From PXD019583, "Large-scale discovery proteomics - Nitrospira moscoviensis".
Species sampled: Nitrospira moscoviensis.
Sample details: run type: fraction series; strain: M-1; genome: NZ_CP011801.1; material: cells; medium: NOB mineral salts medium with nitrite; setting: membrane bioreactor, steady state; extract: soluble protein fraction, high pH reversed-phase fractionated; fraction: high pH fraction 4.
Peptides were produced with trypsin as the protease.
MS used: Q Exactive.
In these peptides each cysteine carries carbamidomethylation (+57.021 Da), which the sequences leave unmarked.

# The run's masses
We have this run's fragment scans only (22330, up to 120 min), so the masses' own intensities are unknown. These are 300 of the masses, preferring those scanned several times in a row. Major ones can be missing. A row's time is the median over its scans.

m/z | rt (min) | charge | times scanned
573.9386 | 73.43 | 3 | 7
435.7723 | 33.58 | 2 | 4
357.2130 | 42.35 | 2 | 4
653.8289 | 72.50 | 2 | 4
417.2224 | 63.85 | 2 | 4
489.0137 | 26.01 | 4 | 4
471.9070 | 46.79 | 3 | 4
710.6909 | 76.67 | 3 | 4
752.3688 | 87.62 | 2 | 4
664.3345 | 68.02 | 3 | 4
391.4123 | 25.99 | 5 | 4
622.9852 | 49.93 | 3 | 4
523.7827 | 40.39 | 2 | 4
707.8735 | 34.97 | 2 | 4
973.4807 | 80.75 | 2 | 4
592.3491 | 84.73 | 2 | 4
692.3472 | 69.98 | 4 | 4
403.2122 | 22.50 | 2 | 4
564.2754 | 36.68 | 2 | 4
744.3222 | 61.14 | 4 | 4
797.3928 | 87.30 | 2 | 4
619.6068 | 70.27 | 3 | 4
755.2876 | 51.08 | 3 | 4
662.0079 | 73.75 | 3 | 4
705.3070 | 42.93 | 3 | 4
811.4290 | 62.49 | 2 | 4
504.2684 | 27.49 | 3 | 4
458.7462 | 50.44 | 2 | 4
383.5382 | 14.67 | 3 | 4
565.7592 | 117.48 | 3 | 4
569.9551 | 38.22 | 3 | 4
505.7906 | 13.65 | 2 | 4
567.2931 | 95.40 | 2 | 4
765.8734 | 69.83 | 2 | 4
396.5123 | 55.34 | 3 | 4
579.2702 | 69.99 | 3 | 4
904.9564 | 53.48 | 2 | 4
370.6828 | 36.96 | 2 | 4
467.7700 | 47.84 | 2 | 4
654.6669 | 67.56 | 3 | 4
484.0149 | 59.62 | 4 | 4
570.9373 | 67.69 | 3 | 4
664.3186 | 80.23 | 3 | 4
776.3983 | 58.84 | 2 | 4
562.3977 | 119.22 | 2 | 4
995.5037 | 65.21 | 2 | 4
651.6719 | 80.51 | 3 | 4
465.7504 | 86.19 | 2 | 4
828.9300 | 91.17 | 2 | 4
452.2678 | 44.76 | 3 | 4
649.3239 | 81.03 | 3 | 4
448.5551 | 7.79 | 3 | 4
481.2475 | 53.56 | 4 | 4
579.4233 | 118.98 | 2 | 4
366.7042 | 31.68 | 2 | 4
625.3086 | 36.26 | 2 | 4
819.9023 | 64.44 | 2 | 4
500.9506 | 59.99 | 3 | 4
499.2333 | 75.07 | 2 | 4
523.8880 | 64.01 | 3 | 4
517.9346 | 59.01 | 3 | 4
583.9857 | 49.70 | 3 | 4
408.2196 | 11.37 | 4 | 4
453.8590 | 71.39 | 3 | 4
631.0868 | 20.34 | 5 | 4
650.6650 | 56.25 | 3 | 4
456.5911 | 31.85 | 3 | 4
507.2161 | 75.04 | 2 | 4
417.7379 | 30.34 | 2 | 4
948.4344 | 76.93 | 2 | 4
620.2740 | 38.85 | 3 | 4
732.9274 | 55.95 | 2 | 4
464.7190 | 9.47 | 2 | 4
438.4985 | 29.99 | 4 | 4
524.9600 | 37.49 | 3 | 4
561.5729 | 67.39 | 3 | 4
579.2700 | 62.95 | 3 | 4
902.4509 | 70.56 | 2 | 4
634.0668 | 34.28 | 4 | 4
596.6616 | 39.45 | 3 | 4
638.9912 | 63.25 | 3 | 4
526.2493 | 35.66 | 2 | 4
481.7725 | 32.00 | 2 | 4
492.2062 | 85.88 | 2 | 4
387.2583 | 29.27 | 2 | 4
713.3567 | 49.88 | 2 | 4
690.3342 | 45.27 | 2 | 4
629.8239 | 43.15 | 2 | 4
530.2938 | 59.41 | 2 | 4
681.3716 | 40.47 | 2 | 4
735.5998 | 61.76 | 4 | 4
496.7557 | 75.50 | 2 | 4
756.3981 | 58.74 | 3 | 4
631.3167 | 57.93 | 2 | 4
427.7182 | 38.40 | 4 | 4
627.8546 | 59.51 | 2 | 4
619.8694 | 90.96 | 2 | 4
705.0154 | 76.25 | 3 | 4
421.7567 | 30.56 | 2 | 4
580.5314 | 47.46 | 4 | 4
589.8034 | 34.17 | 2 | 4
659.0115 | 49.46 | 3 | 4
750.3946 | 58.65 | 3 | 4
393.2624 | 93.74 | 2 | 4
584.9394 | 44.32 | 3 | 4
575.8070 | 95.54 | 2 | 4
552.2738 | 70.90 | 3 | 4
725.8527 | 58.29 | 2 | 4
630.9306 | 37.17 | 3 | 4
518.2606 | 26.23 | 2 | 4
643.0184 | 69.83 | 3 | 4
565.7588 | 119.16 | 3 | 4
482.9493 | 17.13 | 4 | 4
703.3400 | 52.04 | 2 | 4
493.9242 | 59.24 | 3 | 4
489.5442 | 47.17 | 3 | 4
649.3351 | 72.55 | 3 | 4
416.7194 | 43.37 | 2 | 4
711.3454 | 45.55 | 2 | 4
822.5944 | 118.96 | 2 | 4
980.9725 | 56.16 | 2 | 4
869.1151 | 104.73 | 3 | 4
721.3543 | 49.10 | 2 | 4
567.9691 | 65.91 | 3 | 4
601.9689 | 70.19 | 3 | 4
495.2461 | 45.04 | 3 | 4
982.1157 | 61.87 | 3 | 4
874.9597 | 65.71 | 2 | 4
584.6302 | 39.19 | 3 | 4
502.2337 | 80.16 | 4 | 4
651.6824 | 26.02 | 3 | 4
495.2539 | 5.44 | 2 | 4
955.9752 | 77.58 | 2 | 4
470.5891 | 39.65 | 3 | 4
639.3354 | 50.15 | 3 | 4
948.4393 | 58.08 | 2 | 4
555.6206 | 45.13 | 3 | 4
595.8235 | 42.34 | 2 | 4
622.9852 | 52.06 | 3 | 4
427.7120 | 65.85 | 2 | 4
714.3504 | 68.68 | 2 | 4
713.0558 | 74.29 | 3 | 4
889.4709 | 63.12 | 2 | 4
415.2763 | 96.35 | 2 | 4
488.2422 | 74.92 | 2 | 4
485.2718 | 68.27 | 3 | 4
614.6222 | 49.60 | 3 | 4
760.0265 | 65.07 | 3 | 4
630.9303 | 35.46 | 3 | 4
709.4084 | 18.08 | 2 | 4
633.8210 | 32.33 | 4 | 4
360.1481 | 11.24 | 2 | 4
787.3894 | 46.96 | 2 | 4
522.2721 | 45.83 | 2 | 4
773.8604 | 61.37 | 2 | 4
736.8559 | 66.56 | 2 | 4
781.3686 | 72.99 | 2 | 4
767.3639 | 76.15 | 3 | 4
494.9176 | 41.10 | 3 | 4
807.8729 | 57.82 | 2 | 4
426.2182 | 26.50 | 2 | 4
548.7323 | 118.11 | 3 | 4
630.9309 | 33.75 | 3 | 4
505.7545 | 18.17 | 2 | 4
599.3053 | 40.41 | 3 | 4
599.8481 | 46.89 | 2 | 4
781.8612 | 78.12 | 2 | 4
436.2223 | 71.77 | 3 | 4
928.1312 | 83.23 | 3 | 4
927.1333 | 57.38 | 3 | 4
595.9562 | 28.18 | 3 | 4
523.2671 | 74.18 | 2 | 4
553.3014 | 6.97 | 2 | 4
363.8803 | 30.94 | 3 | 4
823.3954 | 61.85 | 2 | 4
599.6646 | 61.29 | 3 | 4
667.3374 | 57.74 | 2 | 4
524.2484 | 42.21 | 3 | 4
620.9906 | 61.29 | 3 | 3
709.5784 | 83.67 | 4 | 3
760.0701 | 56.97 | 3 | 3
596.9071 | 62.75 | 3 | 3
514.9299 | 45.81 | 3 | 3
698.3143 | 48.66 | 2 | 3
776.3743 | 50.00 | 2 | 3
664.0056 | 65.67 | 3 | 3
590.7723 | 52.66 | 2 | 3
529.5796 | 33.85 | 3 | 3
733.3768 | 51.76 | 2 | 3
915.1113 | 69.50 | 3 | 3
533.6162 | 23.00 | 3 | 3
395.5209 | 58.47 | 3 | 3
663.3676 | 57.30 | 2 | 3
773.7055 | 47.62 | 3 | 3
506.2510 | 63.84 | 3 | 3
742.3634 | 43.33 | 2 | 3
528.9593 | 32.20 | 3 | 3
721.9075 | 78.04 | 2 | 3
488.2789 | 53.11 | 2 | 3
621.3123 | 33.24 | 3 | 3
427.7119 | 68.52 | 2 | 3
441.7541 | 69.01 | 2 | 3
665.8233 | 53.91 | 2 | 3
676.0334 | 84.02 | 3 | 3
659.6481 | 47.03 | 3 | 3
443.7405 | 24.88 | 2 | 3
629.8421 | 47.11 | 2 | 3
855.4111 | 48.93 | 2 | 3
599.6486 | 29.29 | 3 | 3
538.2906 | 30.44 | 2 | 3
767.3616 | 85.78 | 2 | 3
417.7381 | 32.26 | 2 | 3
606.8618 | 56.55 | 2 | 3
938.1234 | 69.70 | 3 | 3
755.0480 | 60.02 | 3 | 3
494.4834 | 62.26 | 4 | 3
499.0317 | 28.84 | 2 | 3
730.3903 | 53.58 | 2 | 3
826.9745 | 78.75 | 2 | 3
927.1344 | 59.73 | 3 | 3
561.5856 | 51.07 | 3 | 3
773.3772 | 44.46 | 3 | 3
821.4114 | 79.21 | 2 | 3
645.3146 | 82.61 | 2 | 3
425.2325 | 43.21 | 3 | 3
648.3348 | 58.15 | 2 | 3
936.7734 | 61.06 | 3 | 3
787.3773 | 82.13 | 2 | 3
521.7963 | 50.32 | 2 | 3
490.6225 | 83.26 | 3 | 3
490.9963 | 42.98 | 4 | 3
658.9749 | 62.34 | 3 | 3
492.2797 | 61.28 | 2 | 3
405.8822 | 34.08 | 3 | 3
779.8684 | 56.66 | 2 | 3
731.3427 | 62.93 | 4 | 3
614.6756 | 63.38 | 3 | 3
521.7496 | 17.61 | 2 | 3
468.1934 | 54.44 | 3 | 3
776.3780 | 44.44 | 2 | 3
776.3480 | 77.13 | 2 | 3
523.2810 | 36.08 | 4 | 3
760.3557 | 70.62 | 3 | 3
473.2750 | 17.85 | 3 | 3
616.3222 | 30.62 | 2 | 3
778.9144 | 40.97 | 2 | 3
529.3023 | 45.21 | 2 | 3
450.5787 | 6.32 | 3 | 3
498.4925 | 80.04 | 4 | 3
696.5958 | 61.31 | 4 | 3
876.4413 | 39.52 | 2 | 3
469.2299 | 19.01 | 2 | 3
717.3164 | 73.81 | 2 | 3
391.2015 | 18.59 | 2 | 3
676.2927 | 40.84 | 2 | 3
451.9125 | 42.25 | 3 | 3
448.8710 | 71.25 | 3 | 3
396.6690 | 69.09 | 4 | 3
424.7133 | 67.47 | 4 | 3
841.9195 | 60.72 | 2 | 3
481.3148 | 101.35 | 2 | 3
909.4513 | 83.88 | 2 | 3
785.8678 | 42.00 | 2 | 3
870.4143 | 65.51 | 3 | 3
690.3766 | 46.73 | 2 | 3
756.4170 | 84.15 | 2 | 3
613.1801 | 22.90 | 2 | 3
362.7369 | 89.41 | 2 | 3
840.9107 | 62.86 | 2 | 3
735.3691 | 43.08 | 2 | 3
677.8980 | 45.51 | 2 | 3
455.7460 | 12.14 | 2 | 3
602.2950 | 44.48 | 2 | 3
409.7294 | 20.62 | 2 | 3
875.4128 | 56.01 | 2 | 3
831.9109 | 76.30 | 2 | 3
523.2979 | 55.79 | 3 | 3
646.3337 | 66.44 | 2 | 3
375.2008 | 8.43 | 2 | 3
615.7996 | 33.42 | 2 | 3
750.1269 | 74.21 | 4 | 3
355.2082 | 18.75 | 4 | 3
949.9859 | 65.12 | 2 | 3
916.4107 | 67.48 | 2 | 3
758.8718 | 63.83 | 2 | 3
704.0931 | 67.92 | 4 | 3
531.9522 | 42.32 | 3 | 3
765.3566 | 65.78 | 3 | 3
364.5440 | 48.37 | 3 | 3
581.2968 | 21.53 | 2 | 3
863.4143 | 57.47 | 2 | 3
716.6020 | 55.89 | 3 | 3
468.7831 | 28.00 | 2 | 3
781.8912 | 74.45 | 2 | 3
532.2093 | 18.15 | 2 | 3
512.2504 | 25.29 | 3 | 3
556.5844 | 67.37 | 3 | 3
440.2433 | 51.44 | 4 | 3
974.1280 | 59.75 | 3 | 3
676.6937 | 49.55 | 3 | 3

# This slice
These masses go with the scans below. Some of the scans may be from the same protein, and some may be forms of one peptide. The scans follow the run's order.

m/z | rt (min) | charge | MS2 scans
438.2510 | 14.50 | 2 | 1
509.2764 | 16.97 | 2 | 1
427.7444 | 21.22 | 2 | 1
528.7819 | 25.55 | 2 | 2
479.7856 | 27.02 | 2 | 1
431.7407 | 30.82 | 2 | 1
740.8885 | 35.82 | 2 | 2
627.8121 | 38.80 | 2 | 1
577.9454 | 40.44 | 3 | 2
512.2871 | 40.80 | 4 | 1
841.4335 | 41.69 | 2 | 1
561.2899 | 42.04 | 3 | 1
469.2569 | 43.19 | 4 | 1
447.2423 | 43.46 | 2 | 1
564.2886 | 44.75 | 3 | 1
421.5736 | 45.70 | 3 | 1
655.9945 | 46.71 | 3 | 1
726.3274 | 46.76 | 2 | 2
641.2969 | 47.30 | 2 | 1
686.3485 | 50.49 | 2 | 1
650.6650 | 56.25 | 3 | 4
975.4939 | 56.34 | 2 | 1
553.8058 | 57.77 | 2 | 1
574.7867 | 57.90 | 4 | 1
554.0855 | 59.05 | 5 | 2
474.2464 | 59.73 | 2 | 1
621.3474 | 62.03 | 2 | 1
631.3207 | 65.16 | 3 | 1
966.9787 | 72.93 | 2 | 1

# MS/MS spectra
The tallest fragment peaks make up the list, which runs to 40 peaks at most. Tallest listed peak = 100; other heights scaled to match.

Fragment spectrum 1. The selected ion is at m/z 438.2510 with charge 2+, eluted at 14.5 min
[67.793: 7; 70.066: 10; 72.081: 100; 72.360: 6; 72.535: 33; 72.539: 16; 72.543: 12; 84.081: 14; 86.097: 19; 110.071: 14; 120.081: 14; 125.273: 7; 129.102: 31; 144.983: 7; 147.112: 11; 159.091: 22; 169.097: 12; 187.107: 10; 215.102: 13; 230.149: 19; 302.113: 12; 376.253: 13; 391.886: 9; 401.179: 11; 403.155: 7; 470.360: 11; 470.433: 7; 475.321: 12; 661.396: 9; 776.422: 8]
Labelled peaks: y1 +K 147.11; y3 +TK 376.25; y4 +V 475.32; y5 +W 661.40; y6 +D 776.42; b2 +VD 215.10; b3 +W 401.18; y1-H2O 129.10; a2 187.11; int TK 230.15; int DW 302.11; immonium V 72.08; immonium K-NH3 84.08; immonium W 159.09
Best hit: VDWVTKK (prob. 99%)
Source protein: Pup--protein ligase (pafA, A0A0K2GG80)

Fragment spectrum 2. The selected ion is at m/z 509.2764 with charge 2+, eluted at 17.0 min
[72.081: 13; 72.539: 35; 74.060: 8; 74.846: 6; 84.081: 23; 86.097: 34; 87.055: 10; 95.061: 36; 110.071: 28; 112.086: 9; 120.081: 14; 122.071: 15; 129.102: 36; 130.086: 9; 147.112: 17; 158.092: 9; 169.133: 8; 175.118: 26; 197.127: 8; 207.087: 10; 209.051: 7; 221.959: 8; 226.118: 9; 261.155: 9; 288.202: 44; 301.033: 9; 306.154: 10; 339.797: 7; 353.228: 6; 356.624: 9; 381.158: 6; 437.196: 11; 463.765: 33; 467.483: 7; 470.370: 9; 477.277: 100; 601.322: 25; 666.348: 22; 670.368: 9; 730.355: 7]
Labelled peaks: y1 +R 175.12; y2 +L 288.20; b5 601.32; b6 +E 730.36; y1-NH3 158.09; b2-CH4SO 197.13; b3-CH4SO 353.23; precursor-CH4SO(2+) 477.28; immonium L/I 86.10; immonium R-NH3 112.09
Best hit: M[Oxidation]LRPSELR (prob. 90%)
Source protein: Putative helicase (NITMOv2_3787, A0A0K2GGT4)

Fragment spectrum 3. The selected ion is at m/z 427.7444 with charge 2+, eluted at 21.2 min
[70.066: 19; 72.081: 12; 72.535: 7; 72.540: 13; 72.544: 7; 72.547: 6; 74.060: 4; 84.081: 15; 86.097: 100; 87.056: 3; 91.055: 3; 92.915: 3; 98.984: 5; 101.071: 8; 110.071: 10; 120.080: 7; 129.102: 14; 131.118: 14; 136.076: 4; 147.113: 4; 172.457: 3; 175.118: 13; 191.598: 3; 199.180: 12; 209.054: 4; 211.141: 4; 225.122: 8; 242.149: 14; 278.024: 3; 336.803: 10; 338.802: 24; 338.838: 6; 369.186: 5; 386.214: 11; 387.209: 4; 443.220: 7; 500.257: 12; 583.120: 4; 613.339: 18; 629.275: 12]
Labelled peaks: y1 +R 175.12; y4 +PGG 386.21; y5 +N 500.26; y6 +I 613.34; b2 +LQ 242.15; y4-NH3 369.19; b2-NH3 225.12; immonium P 70.07; immonium L/I 86.10; immonium N 87.06; immonium Q 101.07
Best hit: LQINPGGR (prob. 98%)
Source protein: Putative helicase (NITMOv2_3787, A0A0K2GGT4)

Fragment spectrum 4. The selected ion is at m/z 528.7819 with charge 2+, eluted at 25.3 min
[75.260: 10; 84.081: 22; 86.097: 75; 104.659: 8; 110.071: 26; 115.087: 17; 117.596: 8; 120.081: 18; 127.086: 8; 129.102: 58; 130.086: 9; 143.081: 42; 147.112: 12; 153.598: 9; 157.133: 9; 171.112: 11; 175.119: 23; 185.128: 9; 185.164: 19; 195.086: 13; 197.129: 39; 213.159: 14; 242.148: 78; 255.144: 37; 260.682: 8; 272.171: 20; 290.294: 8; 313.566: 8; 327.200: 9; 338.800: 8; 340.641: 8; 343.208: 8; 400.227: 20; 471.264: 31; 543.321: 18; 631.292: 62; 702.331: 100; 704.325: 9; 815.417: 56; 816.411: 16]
Labelled peaks: y1 +R 175.12; y2 +P 272.17; y3 +A 343.21; y4 +G 400.23; y5 +A 471.26; y6 +C 631.29; y7 +A 702.33; y8 +L 815.42; b2 +AA 143.08; b3 +V 242.15; y2-NH3 255.14; a2 115.09; int LA-CO 157.13; int AV 171.11; int LA 185.13; int VL-CO 185.16; int VL 213.16; immonium L/I 86.10
Best hit: AAVLACAGAPR (prob. 99%)
Source protein: Uncharacterized protein (NITMOv2_2532, A0A0K2GDC0)

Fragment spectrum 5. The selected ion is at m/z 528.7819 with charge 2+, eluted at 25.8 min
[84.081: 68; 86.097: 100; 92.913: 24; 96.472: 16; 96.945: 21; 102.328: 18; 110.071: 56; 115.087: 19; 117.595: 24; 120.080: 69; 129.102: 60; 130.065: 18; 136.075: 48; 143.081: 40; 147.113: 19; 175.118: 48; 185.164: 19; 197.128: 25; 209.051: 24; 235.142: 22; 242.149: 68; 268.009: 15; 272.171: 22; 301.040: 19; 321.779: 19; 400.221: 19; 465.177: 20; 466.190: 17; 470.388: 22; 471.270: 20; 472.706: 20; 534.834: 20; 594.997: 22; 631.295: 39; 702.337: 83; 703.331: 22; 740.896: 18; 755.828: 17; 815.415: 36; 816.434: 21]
Same precursor as scan 4 and at about the same time. Shared peaks include that scan's b2, b3, y1, y2, y5, y6, y7 and y8.
Labelled peaks: y1 +R 175.12; y2 +P 272.17; y5 +AGA 471.27; y6 +C 631.30; y7 +A 702.34; y8 +L 815.42; b2 +AA 143.08; b3 +V 242.15; a2 115.09; immonium L/I 86.10
Best hit: AAVLACAGAPR (prob. 99%)
Source protein: Uncharacterized protein (NITMOv2_2532, A0A0K2GDC0)

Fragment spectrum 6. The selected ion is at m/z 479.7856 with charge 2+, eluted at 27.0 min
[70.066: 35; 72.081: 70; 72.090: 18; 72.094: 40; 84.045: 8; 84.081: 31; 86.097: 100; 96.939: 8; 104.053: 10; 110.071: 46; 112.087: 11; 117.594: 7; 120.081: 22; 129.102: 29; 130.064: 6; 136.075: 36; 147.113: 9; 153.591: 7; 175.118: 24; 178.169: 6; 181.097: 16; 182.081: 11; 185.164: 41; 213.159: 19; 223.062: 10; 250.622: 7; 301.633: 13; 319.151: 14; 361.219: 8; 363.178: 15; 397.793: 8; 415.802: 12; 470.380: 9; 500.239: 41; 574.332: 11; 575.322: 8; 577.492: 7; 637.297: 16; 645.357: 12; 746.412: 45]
Labelled peaks: y1 +R 175.12; y3 +VS 361.22; y5 +NV 574.33; y7 +TA 746.41; b2 +VL 213.16; a2 185.16; immonium V 72.08; immonium L/I 86.10; immonium R-NH3 112.09
Best hit: VLTANVVSR (prob. 99%)
Source protein: Uncharacterized protein (NITMOv2_1258, A0A0K2G9P0)

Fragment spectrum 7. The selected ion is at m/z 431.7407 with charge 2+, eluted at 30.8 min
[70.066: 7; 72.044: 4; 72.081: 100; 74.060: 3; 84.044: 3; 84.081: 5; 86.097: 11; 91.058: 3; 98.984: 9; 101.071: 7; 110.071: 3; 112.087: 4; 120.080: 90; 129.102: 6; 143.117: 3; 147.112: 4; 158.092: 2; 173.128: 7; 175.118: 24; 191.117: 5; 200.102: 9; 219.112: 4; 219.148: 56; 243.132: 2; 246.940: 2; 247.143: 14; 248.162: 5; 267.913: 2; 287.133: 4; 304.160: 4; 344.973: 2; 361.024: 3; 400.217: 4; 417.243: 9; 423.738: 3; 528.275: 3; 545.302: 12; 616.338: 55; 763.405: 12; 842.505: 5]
Labelled peaks: y1 +R 175.12; y2 +E 304.16; y3 +L 417.24; y4 +Q 545.30; y5 +A 616.34; y6 +F 763.41; b2 +VF 247.14; y1-NH3 158.09; y2-NH3 287.13; y3-NH3 400.22; y4-NH3 528.28; a2 219.15; int FA-CO 191.12; int AQ 200.10; int FA 219.11; int LE 243.13; immonium V 72.08; immonium E-H2O 84.04; immonium L/I 86.10; immonium Q 101.07; immonium R-NH3 112.09; immonium F 120.08
Best hit: VFAQLER (prob. 99%)
Source protein: Putative helicase (NITMOv2_3787, A0A0K2GGT4)

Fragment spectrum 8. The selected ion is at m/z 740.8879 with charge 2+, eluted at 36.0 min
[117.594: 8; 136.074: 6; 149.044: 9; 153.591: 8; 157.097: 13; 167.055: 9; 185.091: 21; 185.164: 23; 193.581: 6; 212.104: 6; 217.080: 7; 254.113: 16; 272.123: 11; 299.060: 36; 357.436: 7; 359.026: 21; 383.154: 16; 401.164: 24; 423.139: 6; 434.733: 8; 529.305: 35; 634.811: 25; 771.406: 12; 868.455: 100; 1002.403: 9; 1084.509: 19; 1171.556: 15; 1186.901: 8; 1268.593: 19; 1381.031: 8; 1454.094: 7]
Labelled peaks: y5 529.31; y7 +NQ 771.41; y8 +P 868.46; y8(2+) 434.73; y11 +SSE 1171.56; y12(2+) +P 634.81; a2 185.16; int PS-CO 157.10; int PS 185.09; int SE 217.08; int PSS-H2O 254.11; int PSS 272.12; int PSSE 401.16
Best hit: VLPSSEPNQPLSGR (prob. 90%)
Source protein: Two-component response regulator (NITMOv2_3264, A0A0K2GFM9)

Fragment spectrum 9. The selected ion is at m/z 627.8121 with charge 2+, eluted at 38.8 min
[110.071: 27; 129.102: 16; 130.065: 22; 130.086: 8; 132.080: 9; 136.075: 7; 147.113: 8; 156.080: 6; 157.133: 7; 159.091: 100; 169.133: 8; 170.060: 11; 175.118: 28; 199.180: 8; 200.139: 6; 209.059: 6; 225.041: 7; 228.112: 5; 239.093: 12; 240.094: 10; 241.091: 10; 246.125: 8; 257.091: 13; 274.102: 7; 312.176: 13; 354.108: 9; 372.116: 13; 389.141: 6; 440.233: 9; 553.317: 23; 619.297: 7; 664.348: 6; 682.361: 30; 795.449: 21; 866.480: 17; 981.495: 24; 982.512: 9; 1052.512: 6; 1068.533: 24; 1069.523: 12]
Labelled peaks: y1 +R 175.12; y2 +H 312.18; y3 +Q 440.23; y4 +I 553.32; y5 +E 682.36; y6 +L 795.45; y7 +A 866.48; y8 +D 981.50; y9 +S 1068.53; b3 +WSD 389.14; y5-H2O 664.35; a2 246.13; precursor-NH3(2+) 619.30; int SDA 274.10; immonium H 110.07; immonium W 159.09
Best hit: WSDALEIQHR (prob. 99%)
Source protein: Uncharacterized protein (NITMOv2_0971, A0A0K2G8Y3)

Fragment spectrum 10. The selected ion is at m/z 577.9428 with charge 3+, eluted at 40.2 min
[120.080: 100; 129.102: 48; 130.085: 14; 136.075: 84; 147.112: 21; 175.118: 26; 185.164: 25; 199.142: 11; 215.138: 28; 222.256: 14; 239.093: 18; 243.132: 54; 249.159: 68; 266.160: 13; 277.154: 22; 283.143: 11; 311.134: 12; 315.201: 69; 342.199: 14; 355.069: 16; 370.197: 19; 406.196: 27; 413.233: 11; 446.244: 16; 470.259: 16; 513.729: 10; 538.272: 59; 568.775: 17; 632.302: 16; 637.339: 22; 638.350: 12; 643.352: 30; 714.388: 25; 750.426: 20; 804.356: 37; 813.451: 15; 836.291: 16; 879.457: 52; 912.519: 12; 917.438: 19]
Labelled peaks: y1 +K 147.11; y3 +PA 315.20; y4 +M 446.24; y6 +AD 632.30; y8 +GD 804.36; y9 +L 917.44; b2 +HK 266.16; y1-H2O 129.10; y1-NH3 130.09; immonium F 120.08
Best hit: HKPSSMFLGDADMPAK (prob. 90%)
Source protein: Rieske iron-sulfur protein (NITMOv2_4519, A0A0K2GIW0)

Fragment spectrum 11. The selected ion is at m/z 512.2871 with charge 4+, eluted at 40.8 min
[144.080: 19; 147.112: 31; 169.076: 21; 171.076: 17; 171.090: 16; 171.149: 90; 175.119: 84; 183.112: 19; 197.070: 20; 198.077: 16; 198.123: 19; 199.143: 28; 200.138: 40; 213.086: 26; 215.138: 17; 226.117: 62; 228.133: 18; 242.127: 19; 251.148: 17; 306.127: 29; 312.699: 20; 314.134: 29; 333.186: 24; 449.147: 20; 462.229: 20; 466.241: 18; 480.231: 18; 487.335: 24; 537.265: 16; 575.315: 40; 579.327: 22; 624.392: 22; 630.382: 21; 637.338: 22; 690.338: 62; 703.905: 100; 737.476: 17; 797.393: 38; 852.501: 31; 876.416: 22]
Labelled peaks: y1 +R 175.12; y4 +ALK 487.34; y5 +H 624.39; y5(2+) 312.70; y6 +I 737.48; y7 +D 852.50; y12(2+) 703.91; b2 +VV 199.14; y3-NH3(2+) 200.14; a2 171.15; int TDP 314.13
Best hit: VVTDPQPDTLKDIHALKR (prob. 90%)
Source protein: Magnesium transport protein CorA (corA, A0A0K2GKM9)
Further peaks fit a co-eluting peptide: M[Oxidation]WDIETGR (2+), giving y3 333.19; b3 449.15; y4 462.23; y5 575.32; y6 690.34; y7 876.42

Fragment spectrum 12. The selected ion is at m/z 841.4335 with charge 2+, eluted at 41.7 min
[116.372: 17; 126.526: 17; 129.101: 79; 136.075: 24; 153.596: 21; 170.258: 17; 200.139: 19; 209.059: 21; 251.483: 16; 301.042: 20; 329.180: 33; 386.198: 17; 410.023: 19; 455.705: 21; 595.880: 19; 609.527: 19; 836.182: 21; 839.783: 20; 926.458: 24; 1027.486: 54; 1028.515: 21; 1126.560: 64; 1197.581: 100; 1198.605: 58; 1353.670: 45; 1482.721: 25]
Labelled peaks: y8 926.46; y9 +T 1027.49; y10 +V 1126.56; y11 +A 1197.58; y13 +GV 1353.67; y14 +E 1482.72; b2 +KA 200.14; b3 +E 329.18; b4 +G 386.20; immonium Y 136.08
Best hit: KAEGVAVTQFNYAGAR (prob. 90%)
Source protein: Magnesium transport protein CorA (corA, A0A0K2GKM9)

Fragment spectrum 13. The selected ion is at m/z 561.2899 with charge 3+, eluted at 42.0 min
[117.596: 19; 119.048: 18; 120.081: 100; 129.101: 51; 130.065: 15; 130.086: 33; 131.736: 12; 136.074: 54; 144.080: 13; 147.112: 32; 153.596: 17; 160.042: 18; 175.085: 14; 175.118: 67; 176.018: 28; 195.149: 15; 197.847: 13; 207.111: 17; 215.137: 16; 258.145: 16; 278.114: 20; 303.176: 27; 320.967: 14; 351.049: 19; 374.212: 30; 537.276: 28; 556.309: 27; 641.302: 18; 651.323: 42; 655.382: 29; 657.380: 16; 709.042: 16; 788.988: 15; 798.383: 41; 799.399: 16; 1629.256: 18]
Labelled peaks: y1 +R 175.12; y3 +GA 303.18; y4 +A 374.21; y5 +Y 537.28; y6 +N 651.32; y7 +F 798.38; b6 556.31; b7 +V 655.38; int NY 278.11; immonium F 120.08; immonium Y 136.07
Best hit: KAEGVAVTQFNYAGAR (prob. 99%)
Source protein: Magnesium transport protein CorA (corA, A0A0K2GKM9)

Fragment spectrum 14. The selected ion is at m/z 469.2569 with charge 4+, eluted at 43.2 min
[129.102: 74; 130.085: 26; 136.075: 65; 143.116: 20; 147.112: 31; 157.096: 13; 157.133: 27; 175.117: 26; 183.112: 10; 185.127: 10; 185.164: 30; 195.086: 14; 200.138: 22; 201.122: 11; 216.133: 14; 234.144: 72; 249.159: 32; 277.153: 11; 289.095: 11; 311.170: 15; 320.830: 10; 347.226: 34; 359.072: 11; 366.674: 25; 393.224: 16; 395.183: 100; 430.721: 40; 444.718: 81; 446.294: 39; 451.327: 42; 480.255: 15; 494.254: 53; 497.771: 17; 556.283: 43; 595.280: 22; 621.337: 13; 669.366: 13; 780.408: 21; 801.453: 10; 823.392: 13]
Labelled peaks: y1 +K 147.11; y2 +S 234.14; y3 +I 347.23; y4 +V 446.29; b2 +HG 195.09; b6 595.28; b7(2+) +H 366.67; b8(2+) +G 395.18; b9(2+) +V 444.72; b10(2+) +V 494.25; y1-H2O 129.10; y1-NH3 130.09; y2-H2O 216.13; int GV 157.10; int TV-H2O 183.11; int TV 201.12; int HGVV 393.22
Best hit: HGETVAHGVVLNDVVISK (prob. 99%)
Source protein: NAD kinase (ppnK, A0A0K2GC27)

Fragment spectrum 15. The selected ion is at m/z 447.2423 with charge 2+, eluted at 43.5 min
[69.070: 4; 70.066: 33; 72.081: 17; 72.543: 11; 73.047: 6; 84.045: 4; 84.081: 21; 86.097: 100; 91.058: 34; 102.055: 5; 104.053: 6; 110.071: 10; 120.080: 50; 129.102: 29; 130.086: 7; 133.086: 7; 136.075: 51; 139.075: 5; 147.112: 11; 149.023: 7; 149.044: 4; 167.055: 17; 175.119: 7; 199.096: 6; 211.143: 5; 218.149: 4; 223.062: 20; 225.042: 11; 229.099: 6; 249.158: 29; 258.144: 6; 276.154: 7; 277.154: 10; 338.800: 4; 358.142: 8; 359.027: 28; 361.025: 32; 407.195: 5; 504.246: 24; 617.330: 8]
Labelled peaks: y1 +K 147.11; y2 +E 276.15; y3 +M 407.20; y4 +P 504.25; y5 +L 617.33; b2 +IY 277.15; y1-H2O 129.10; y1-NH3 130.09; y2-H2O 258.14; a2 249.16; int LP 211.14; int PM 229.10; int PME 358.14; immonium P 70.07; immonium E-H2O 84.05; immonium K-NH3 84.08; immonium L/I 86.10; immonium E 102.06; immonium M 104.05; immonium Y 136.08
Best hit: IYLPMEK (prob. 99%)
Source protein: Pup--protein ligase (pafA, A0A0K2GG80)

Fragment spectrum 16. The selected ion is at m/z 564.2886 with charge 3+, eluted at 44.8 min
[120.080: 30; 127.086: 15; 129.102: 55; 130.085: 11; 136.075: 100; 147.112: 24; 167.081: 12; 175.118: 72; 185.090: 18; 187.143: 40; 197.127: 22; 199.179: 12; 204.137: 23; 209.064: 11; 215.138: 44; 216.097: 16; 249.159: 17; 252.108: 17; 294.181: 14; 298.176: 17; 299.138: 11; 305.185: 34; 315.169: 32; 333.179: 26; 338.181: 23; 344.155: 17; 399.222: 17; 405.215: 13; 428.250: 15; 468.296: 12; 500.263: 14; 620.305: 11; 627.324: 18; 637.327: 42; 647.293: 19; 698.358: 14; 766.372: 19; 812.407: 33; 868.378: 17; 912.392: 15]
Labelled peaks: y1 +K 147.11; y2 +F 294.18; y5 +SQQ 637.33; y6 +E 766.37; b5 627.32; b6 +A 698.36; b7 +N 812.41; y1-H2O 129.10; y1-NH3 130.09; y3-NH3 405.22; y5-NH3 620.31; a2 249.16; int SQQ 344.16; immonium F 120.08; immonium Y 136.08
Best hit: YLNHVANLESQQFK (prob. 99%)
Source protein: Uncharacterized protein (NITMOv2_1258, A0A0K2G9P0)

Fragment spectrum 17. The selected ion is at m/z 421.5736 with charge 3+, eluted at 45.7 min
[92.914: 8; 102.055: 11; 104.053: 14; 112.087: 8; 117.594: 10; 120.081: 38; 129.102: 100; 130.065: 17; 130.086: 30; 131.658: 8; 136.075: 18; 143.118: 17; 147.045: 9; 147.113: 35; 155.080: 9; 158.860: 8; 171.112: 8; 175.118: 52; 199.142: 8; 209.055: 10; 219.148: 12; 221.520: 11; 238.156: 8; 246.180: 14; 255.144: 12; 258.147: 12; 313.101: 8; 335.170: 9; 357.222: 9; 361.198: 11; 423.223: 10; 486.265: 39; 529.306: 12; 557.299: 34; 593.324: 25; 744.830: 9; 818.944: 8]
Labelled peaks: y1 +K 147.11; y3 +FE 423.22; y5 +GL 593.32; b3 +RTV 357.22; b4 +E 486.27; b5 +A 557.30; y1-H2O 129.10; y1-NH3 130.09; y2-H2O 258.15; y2-NH3(2+) 130.07; a5 529.31; immonium E 102.06; immonium R-NH3 112.09; immonium F 120.08
Best hit: RTVEAIGLFEK (prob. 99%)
Source protein: Uncharacterized protein (NITMOv2_0971, A0A0K2G8Y3)

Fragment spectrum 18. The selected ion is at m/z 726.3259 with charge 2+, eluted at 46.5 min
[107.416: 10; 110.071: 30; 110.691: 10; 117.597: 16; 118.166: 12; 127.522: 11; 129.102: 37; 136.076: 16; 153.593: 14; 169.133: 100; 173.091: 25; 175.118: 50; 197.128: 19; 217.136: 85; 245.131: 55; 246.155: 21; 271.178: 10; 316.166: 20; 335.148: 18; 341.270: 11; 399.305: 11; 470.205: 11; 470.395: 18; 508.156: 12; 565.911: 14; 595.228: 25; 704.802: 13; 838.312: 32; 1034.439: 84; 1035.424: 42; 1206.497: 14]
Labelled peaks: y1 +R 175.12; y2 +C 335.15; y4 +ME 595.23; y6 +NE 838.31; y8 +PV 1034.44; b2 +LM 245.13; b3 +A 316.17; a2 217.14; int PV-CO 169.13; int AT 173.09; int PV 197.13
Best hit: LMATPVNEMECR isolated at M+1 (prob. 99%)
Source protein: Rieske iron-sulfur protein (NITMOv2_4519, A0A0K2GIW0)

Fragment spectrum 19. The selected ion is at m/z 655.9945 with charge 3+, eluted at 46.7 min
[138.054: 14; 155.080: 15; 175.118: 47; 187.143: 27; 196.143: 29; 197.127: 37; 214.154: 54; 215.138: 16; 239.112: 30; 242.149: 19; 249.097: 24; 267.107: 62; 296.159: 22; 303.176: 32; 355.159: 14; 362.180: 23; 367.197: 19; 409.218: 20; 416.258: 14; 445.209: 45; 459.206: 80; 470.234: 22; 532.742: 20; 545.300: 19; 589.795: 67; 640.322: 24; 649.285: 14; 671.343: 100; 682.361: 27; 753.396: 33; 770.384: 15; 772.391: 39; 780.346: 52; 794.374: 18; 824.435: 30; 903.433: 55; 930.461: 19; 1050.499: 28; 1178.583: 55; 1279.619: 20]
Labelled peaks: y1 +R 175.12; y2 +Q 303.18; y3 +I 416.26; y4 +E 545.30; y5 +H 682.36; y6 +A 753.40; y7 +A 824.44; y10 +PEQ 1178.58; y10(2+) 589.80; y11 +T 1279.62; y11(2+) 640.32; b2 +QI 242.15; b3-NH3 296.16; b4-NH3 367.20; b8-H2O 770.38; a2 214.15; int PEQ 355.16
Best hit: QIAAM[Oxidation]GVTPEQAAHEIQR (prob. 99%)
Source protein: Putative helicase (NITMOv2_3787, A0A0K2GGT4)
Further peaks fit a co-eluting peptide: HELIDGDHFMTPSPNTR (3+), giving b2 267.11; y6 671.34; y7 772.39; b7 780.35; y8 903.43; y9 1050.50

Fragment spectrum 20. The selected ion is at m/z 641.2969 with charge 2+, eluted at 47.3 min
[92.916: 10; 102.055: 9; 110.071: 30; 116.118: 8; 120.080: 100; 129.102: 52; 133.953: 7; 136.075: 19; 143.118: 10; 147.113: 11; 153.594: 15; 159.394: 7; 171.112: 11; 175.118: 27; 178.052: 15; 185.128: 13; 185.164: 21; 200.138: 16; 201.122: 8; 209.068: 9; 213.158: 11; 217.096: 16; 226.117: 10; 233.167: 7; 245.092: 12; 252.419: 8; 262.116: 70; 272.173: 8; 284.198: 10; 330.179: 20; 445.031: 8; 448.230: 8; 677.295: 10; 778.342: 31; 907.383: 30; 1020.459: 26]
Labelled peaks: y1 +R 175.12; y3 +CL 448.23; y5 +ND 677.30; y6 +T 778.34; y7 +E 907.38; y8 +I 1020.46; b2 +FN 262.12; b2-NH3 245.09; immonium E 102.06; immonium F 120.08
Best hit: FNIETNDCLR (prob. 99%)
Source protein: Putative helicase (NITMOv2_3787, A0A0K2GGT4)

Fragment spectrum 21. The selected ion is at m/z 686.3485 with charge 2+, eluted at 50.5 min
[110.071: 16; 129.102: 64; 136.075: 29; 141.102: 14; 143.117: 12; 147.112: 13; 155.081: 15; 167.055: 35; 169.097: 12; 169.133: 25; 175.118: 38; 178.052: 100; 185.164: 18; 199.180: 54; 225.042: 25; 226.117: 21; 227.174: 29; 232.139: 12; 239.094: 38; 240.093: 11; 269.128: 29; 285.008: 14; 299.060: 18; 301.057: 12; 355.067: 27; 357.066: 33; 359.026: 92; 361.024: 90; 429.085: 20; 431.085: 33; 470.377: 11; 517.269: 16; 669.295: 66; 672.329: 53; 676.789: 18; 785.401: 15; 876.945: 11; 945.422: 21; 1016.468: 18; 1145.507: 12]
Labelled peaks: y1 +R 175.12; y6 672.33; y7 +L 785.40; y8 +C 945.42; y9 +A 1016.47; y10 +E 1145.51; b2 +LL 227.17; a2 199.18
Best hit: LLEACLPAAEER (prob. 90%)
Source protein: Pup--protein ligase (pafA, A0A0K2GG80)

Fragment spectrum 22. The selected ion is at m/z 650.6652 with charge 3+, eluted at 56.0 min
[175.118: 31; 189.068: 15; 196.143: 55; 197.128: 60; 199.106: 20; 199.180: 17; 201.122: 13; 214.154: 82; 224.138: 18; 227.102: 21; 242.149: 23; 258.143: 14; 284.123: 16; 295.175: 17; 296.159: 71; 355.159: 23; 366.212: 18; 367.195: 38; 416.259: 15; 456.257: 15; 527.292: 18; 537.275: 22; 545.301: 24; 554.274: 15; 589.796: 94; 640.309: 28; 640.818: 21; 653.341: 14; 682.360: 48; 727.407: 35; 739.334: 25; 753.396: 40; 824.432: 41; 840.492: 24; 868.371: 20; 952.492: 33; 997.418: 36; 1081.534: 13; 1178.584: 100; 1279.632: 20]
Compared with scan 19, the neutral mass is about 15.99 Da lighter. The peaks in common include that scan's y3, y4, y5, y6, y7, y10, y10(2+) and y11.
Labelled peaks: y1 +R 175.12; y3 +IQ 416.26; y4 +E 545.30; y5 +H 682.36; y6 +A 753.40; y7 +A 824.43; y8 +Q 952.49; y9 +E 1081.53; y10 +P 1178.58; y10(2+) 589.80; y11 +T 1279.63; b2 +QI 242.15; y4-H2O 527.29; b2-H2O 224.14; b3-H2O 295.18; b3-NH3 296.16; b4-H2O 366.21; b4-NH3 367.20; b6-H2O 554.27; b7-H2O 653.34; a2 214.15; int MG 189.07; int TP 199.11; int VT 201.12; int PE 227.10; int GVT 258.14; int PEQ 355.16
Best hit: QIAAMGVTPEQAAHEIQR (prob. 99%)
Source protein: Putative helicase (NITMOv2_3787, A0A0K2GGT4)

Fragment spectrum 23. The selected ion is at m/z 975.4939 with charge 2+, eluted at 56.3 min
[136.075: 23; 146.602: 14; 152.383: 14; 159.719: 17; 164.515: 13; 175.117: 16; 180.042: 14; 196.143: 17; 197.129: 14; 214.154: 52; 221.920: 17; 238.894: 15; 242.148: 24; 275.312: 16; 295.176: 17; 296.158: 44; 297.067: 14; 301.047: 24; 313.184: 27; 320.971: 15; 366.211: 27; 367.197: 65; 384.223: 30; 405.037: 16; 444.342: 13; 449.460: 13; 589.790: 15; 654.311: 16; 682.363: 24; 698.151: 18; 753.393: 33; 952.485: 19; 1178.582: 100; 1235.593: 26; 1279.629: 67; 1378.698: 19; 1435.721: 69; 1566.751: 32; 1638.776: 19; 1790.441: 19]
Same neutral mass as scan 22, in a different charge state and at about the same time. The peaks in common include scan 22's b2, y1, y5, y6, y8, y10, y10(2+) and y11.
Labelled peaks: y1 +R 175.12; y5 682.36; y6 +A 753.39; y8 +QA 952.49; y10 +PE 1178.58; y10(2+) 589.79; y11 +T 1279.63; y12 +V 1378.70; y13 +G 1435.72; y14 +M 1566.75; b2 +QI 242.15; b3 +A 313.18; b4 +A 384.22; b3-H2O 295.18; b3-NH3 296.16; b4-H2O 366.21; b4-NH3 367.20; a2 214.15
Best hit: QIAAMGVTPEQAAHEIQR (prob. 99%)
Source protein: Putative helicase (NITMOv2_3787, A0A0K2GGT4)

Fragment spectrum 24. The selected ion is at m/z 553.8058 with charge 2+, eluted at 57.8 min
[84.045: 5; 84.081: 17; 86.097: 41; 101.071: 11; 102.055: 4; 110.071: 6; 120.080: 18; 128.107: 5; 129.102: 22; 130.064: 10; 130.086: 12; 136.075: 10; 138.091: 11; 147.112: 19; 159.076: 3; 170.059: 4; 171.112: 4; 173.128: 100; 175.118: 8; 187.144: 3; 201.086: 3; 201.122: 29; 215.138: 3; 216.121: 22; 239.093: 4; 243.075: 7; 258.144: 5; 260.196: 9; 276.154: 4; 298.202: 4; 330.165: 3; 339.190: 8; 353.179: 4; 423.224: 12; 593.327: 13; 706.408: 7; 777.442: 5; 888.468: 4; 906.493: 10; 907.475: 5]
Compared with scan 17, this peptide measures about 156.10 Da lighter. Shared peaks include scan 17's y1, y3 and y5. Shifted by that mass: scan 17's b3 to 201.12 (b2 here), b4 to 330.17 (b3 here).
Labelled peaks: y1 +K 147.11; y2 +E 276.15; y3 +F 423.22; y5 +GL 593.33; y6 +I 706.41; y7 +A 777.44; y8 +E 906.49; b2 +TV 201.12; b3 +E 330.17; y1-H2O 129.10; y1-NH3 130.09; y2-H2O 258.14; a2 173.13; int IG 171.11; int EA 201.09; immonium E-H2O 84.05; immonium K-NH3 84.08; immonium L/I 86.10; immonium E 102.06; immonium F 120.08
Best hit: TVEAIGLFEK (prob. 99%)
Source protein: Uncharacterized protein (NITMOv2_0971, A0A0K2G8Y3)

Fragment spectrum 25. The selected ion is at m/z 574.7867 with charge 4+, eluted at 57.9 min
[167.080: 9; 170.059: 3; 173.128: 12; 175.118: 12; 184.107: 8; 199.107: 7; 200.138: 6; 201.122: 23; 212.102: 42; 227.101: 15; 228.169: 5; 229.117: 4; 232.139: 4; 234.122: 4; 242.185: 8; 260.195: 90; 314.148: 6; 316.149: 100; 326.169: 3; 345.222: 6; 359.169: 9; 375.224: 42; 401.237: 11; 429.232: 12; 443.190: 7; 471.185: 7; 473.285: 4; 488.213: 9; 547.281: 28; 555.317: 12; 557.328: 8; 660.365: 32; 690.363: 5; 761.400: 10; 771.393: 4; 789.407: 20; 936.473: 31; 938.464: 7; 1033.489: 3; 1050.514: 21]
Labelled peaks: nothing assigned
Best hit: unassigned

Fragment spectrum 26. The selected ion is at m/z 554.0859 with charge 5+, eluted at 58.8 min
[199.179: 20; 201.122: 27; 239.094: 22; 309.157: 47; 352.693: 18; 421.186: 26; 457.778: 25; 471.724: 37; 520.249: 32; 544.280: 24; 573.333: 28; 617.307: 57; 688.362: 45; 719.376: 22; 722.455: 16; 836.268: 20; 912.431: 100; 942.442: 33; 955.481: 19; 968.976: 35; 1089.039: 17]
Labelled peaks: y4 421.19; y5 +V 520.25; y6 +P 617.31; y6(2+) 309.16; b7 942.44; b7(2+) 471.72; b15(2+) 912.43; b16(2+) +I 968.98
Best hit: IREHYQDPEAEREIGIVLPVGCGK isolated at M+1 (prob. 90%)
Source protein: Putative helicase (NITMOv2_3787, A0A0K2GGT4)

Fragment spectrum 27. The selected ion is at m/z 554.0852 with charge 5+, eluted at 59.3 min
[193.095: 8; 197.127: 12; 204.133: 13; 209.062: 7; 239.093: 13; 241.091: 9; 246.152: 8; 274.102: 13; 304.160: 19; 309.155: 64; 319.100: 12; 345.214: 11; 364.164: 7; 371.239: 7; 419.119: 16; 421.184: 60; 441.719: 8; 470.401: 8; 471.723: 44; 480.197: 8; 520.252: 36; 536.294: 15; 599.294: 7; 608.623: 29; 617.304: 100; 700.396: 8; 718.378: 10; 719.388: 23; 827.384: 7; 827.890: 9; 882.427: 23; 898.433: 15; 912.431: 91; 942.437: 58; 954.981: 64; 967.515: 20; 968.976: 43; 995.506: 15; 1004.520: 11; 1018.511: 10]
Labelled peaks: y2 +GK 204.13; y3 +C 364.16; y4 +G 421.18; y5 +V 520.25; y6 +P 617.30; y6(2+) 309.16; b4 536.29; b7 +YQD 942.44; b7(2+) 471.72; b13(2+) 827.38; b15(2+) +IG 912.43; b15(3+) 608.62; b16(2+) +I 968.98; b17(2+) +V 1018.51; a3 371.24; int PV 197.13; b13(2+) iso1 827.89
Best hit: IREHYQDPEAEREIGIVLPVGCGK isolated at M+1 (prob. 90%)
Source protein: Putative helicase (NITMOv2_3787, A0A0K2GGT4)

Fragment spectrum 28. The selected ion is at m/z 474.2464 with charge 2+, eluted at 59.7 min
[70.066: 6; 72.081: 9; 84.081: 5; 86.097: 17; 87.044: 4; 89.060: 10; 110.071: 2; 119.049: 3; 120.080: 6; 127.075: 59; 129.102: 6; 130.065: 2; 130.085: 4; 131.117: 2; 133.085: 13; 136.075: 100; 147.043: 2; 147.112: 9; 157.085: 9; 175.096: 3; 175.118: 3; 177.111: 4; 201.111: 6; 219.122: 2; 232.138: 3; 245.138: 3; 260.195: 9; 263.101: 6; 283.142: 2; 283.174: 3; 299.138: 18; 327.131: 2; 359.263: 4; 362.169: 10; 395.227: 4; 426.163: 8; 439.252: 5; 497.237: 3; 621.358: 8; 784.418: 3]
Labelled peaks: y1 +K 147.11; y2 +I 260.20; y3 +V 359.26; y5 +FD 621.36; y6 +Y 784.42; b2 +YY 327.13; y1-H2O 129.10; y1-NH3 130.09; a2 299.14; int FD 263.10; int FDV 362.17; int YFD 426.16; immonium V 72.08; immonium K-NH3 84.08; immonium L/I 86.10; immonium F 120.08; immonium Y 136.08
Best hit: YYFDVIK (prob. 99%)
Source protein: Outer membrane protein assembly factor BamA (NITMOv2_3540, A0A0K2GH52)

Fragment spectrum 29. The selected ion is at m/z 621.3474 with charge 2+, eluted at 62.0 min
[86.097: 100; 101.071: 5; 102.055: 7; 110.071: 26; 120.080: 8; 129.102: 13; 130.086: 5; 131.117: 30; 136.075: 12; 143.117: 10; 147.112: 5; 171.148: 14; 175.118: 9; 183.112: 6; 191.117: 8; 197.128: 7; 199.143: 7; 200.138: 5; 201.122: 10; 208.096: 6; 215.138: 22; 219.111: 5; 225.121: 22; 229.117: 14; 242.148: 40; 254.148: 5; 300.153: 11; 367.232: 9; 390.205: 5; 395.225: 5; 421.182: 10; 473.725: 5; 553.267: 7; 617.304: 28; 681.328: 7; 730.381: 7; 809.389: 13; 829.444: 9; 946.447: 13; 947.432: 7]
Labelled peaks: y1 +K 147.11; y4 +GCG 421.18; y6 +PV 617.30; y7 +L 730.38; y8 +V 829.44; b3 +EIG 300.15; y1-H2O 129.10; y1-NH3 130.09; b2-H2O 225.12; b4-H2O 395.23; a1 102.06; a2 215.14; int PV 197.13; int PVG 254.15; int LPVG 367.23; immonium L/I 86.10
Best hit: EIGIVLPVGCGK (prob. 99%)
Source protein: Putative helicase (NITMOv2_3787, A0A0K2GGT4)

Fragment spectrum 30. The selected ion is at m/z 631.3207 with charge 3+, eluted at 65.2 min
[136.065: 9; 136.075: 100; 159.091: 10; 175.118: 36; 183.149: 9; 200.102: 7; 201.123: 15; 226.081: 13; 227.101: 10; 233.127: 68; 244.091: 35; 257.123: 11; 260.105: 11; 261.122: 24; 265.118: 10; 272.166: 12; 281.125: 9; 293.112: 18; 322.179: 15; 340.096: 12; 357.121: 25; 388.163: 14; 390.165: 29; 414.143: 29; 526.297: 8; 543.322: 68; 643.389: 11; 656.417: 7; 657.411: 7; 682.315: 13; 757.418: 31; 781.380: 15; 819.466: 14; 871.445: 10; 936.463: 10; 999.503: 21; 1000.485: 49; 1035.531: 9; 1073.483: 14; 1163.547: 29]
Labelled peaks: y1 +R 175.12; y5 543.32; y5(2+) 272.17; y6 +L 656.42; y7 +Y 819.47; b7 682.32; b8 +V 781.38; b10 +YE 1073.48; y5-NH3 526.30; immonium Y 136.08
Best hit: VAHDTTGVYEYLPASIR (prob. 90%)
Source protein: Demethylmenaquinone methyltransferase (ubiE, A0A0K2G7J7)

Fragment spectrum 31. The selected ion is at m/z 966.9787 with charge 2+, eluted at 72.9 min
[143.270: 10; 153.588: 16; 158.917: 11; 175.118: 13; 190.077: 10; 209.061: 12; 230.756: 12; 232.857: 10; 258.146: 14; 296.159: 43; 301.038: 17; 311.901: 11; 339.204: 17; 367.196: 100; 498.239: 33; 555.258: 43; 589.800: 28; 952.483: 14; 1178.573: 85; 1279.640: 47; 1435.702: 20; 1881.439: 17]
Compared with scan 23, the neutral mass is about 17.03 Da lighter. The peaks in common include scan 23's y1, y8, y10, y10(2+), y11 and y13. Shifted by that mass: scan 23's b3 to 296.16, b4 to 367.20.
Labelled peaks: y1 +R 175.12; y8 952.48; y10 +PE 1178.57; y10(2+) 589.80; y11 +T 1279.64; y13 +GV 1435.70; b3 +[Gln->pyro-Glu]-QIA 296.16; b4 +A 367.20; b5 +M 498.24; b6 +G 555.26; int GVT 258.15
Best hit: [Gln->pyro-Glu]-QIAAMGVTPEQAAHEIQR (prob. 90%)
Source protein: Putative helicase (NITMOv2_3787, A0A0K2GGT4)

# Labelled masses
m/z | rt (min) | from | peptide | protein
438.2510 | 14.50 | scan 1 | VDWVTKK | pafA
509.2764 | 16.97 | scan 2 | M[Oxidation]LRPSELR | Putative helicase (A0A0K2GGT4)
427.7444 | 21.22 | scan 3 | LQINPGGR | Putative helicase (A0A0K2GGT4)
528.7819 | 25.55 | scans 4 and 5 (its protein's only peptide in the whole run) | AAVLACAGAPR | Uncharacterized protein (A0A0K2GDC0) (rests on one peptide)
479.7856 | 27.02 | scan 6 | VLTANVVSR | Uncharacterized protein (A0A0K2G9P0)
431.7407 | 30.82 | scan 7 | VFAQLER | Putative helicase (A0A0K2GGT4)
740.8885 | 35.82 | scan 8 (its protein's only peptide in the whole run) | VLPSSEPNQPLSGR | Two-component response regulator (A0A0K2GFM9) (rests on one peptide)
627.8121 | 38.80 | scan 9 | WSDALEIQHR | Uncharacterized protein (A0A0K2G8Y3)
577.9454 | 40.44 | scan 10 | HKPSSMFLGDADMPAK | Rieske iron-sulfur protein (A0A0K2GIW0)
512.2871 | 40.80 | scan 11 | VVTDPQPDTLKDIHALKR | corA
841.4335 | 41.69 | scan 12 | KAEGVAVTQFNYAGAR | corA
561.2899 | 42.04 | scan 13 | KAEGVAVTQFNYAGAR | corA
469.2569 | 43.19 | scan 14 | HGETVAHGVVLNDVVISK | ppnK
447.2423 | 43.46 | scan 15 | IYLPMEK | pafA
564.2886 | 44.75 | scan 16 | YLNHVANLESQQFK | Uncharacterized protein (A0A0K2G9P0)
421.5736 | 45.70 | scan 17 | RTVEAIGLFEK | Uncharacterized protein (A0A0K2G8Y3)
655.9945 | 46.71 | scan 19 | QIAAM[Oxidation]GVTPEQAAHEIQR | Putative helicase (A0A0K2GGT4)
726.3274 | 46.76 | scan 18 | LMATPVNEMECR isolated at M+1 | Rieske iron-sulfur protein (A0A0K2GIW0)
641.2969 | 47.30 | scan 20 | FNIETNDCLR | Putative helicase (A0A0K2GGT4)
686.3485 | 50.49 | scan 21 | LLEACLPAAEER | pafA
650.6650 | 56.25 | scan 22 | QIAAMGVTPEQAAHEIQR | Putative helicase (A0A0K2GGT4)
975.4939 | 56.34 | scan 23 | QIAAMGVTPEQAAHEIQR | Putative helicase (A0A0K2GGT4)
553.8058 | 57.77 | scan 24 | TVEAIGLFEK | Uncharacterized protein (A0A0K2G8Y3)
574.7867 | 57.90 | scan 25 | not assigned | -
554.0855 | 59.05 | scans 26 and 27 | IREHYQDPEAEREIGIVLPVGCGK isolated at M+1 | Putative helicase (A0A0K2GGT4)
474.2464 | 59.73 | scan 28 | YYFDVIK | Outer membrane protein assembly factor BamA (A0A0K2GH52)
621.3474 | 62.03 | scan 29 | EIGIVLPVGCGK | Putative helicase (A0A0K2GGT4)
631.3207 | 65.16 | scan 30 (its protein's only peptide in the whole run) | VAHDTTGVYEYLPASIR | ubiE (rests on one peptide)
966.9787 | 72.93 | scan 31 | [Gln->pyro-Glu]-QIAAMGVTPEQAAHEIQR | Putative helicase (A0A0K2GGT4)

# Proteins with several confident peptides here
- Scans 1, 15 and 21: 3 peptides of Pup--protein ligase (pafA, A0A0K2GG80). These scans cover residues 22-28, 85-96 and 324-330 of its 458 residues.
- Scans 2, 3, 7, 19, 20, 22, 23, 26, 27, 29 and 31: 7 peptides of Putative helicase (NITMOv2_3787, A0A0K2GGT4). These scans cover residues 7-16, 26-49, 217-224, 326-332, 475-492 and 523-530 of its 593 residues.
- Scans 6 and 16: 2 peptides of Uncharacterized protein (NITMOv2_1258, A0A0K2G9P0). These scans cover residues 186-194 and 288-301 of its 310 residues.
- Scans 9, 17 and 24: 3 peptides of Uncharacterized protein (NITMOv2_0971, A0A0K2G8Y3). These scans cover residues 101-111 and 204-213 of its 465 residues.
- Scans 10 and 18: 2 peptides of Rieske iron-sulfur protein (NITMOv2_4519, A0A0K2GIW0). These scans cover residues 257-268 and 312-327 of its 360 residues.
- Scans 11, 12 and 13: 2 peptides of Magnesium transport protein CorA (corA, A0A0K2GKM9). These scans cover residues 25-40 and 199-216 of its 351 residues.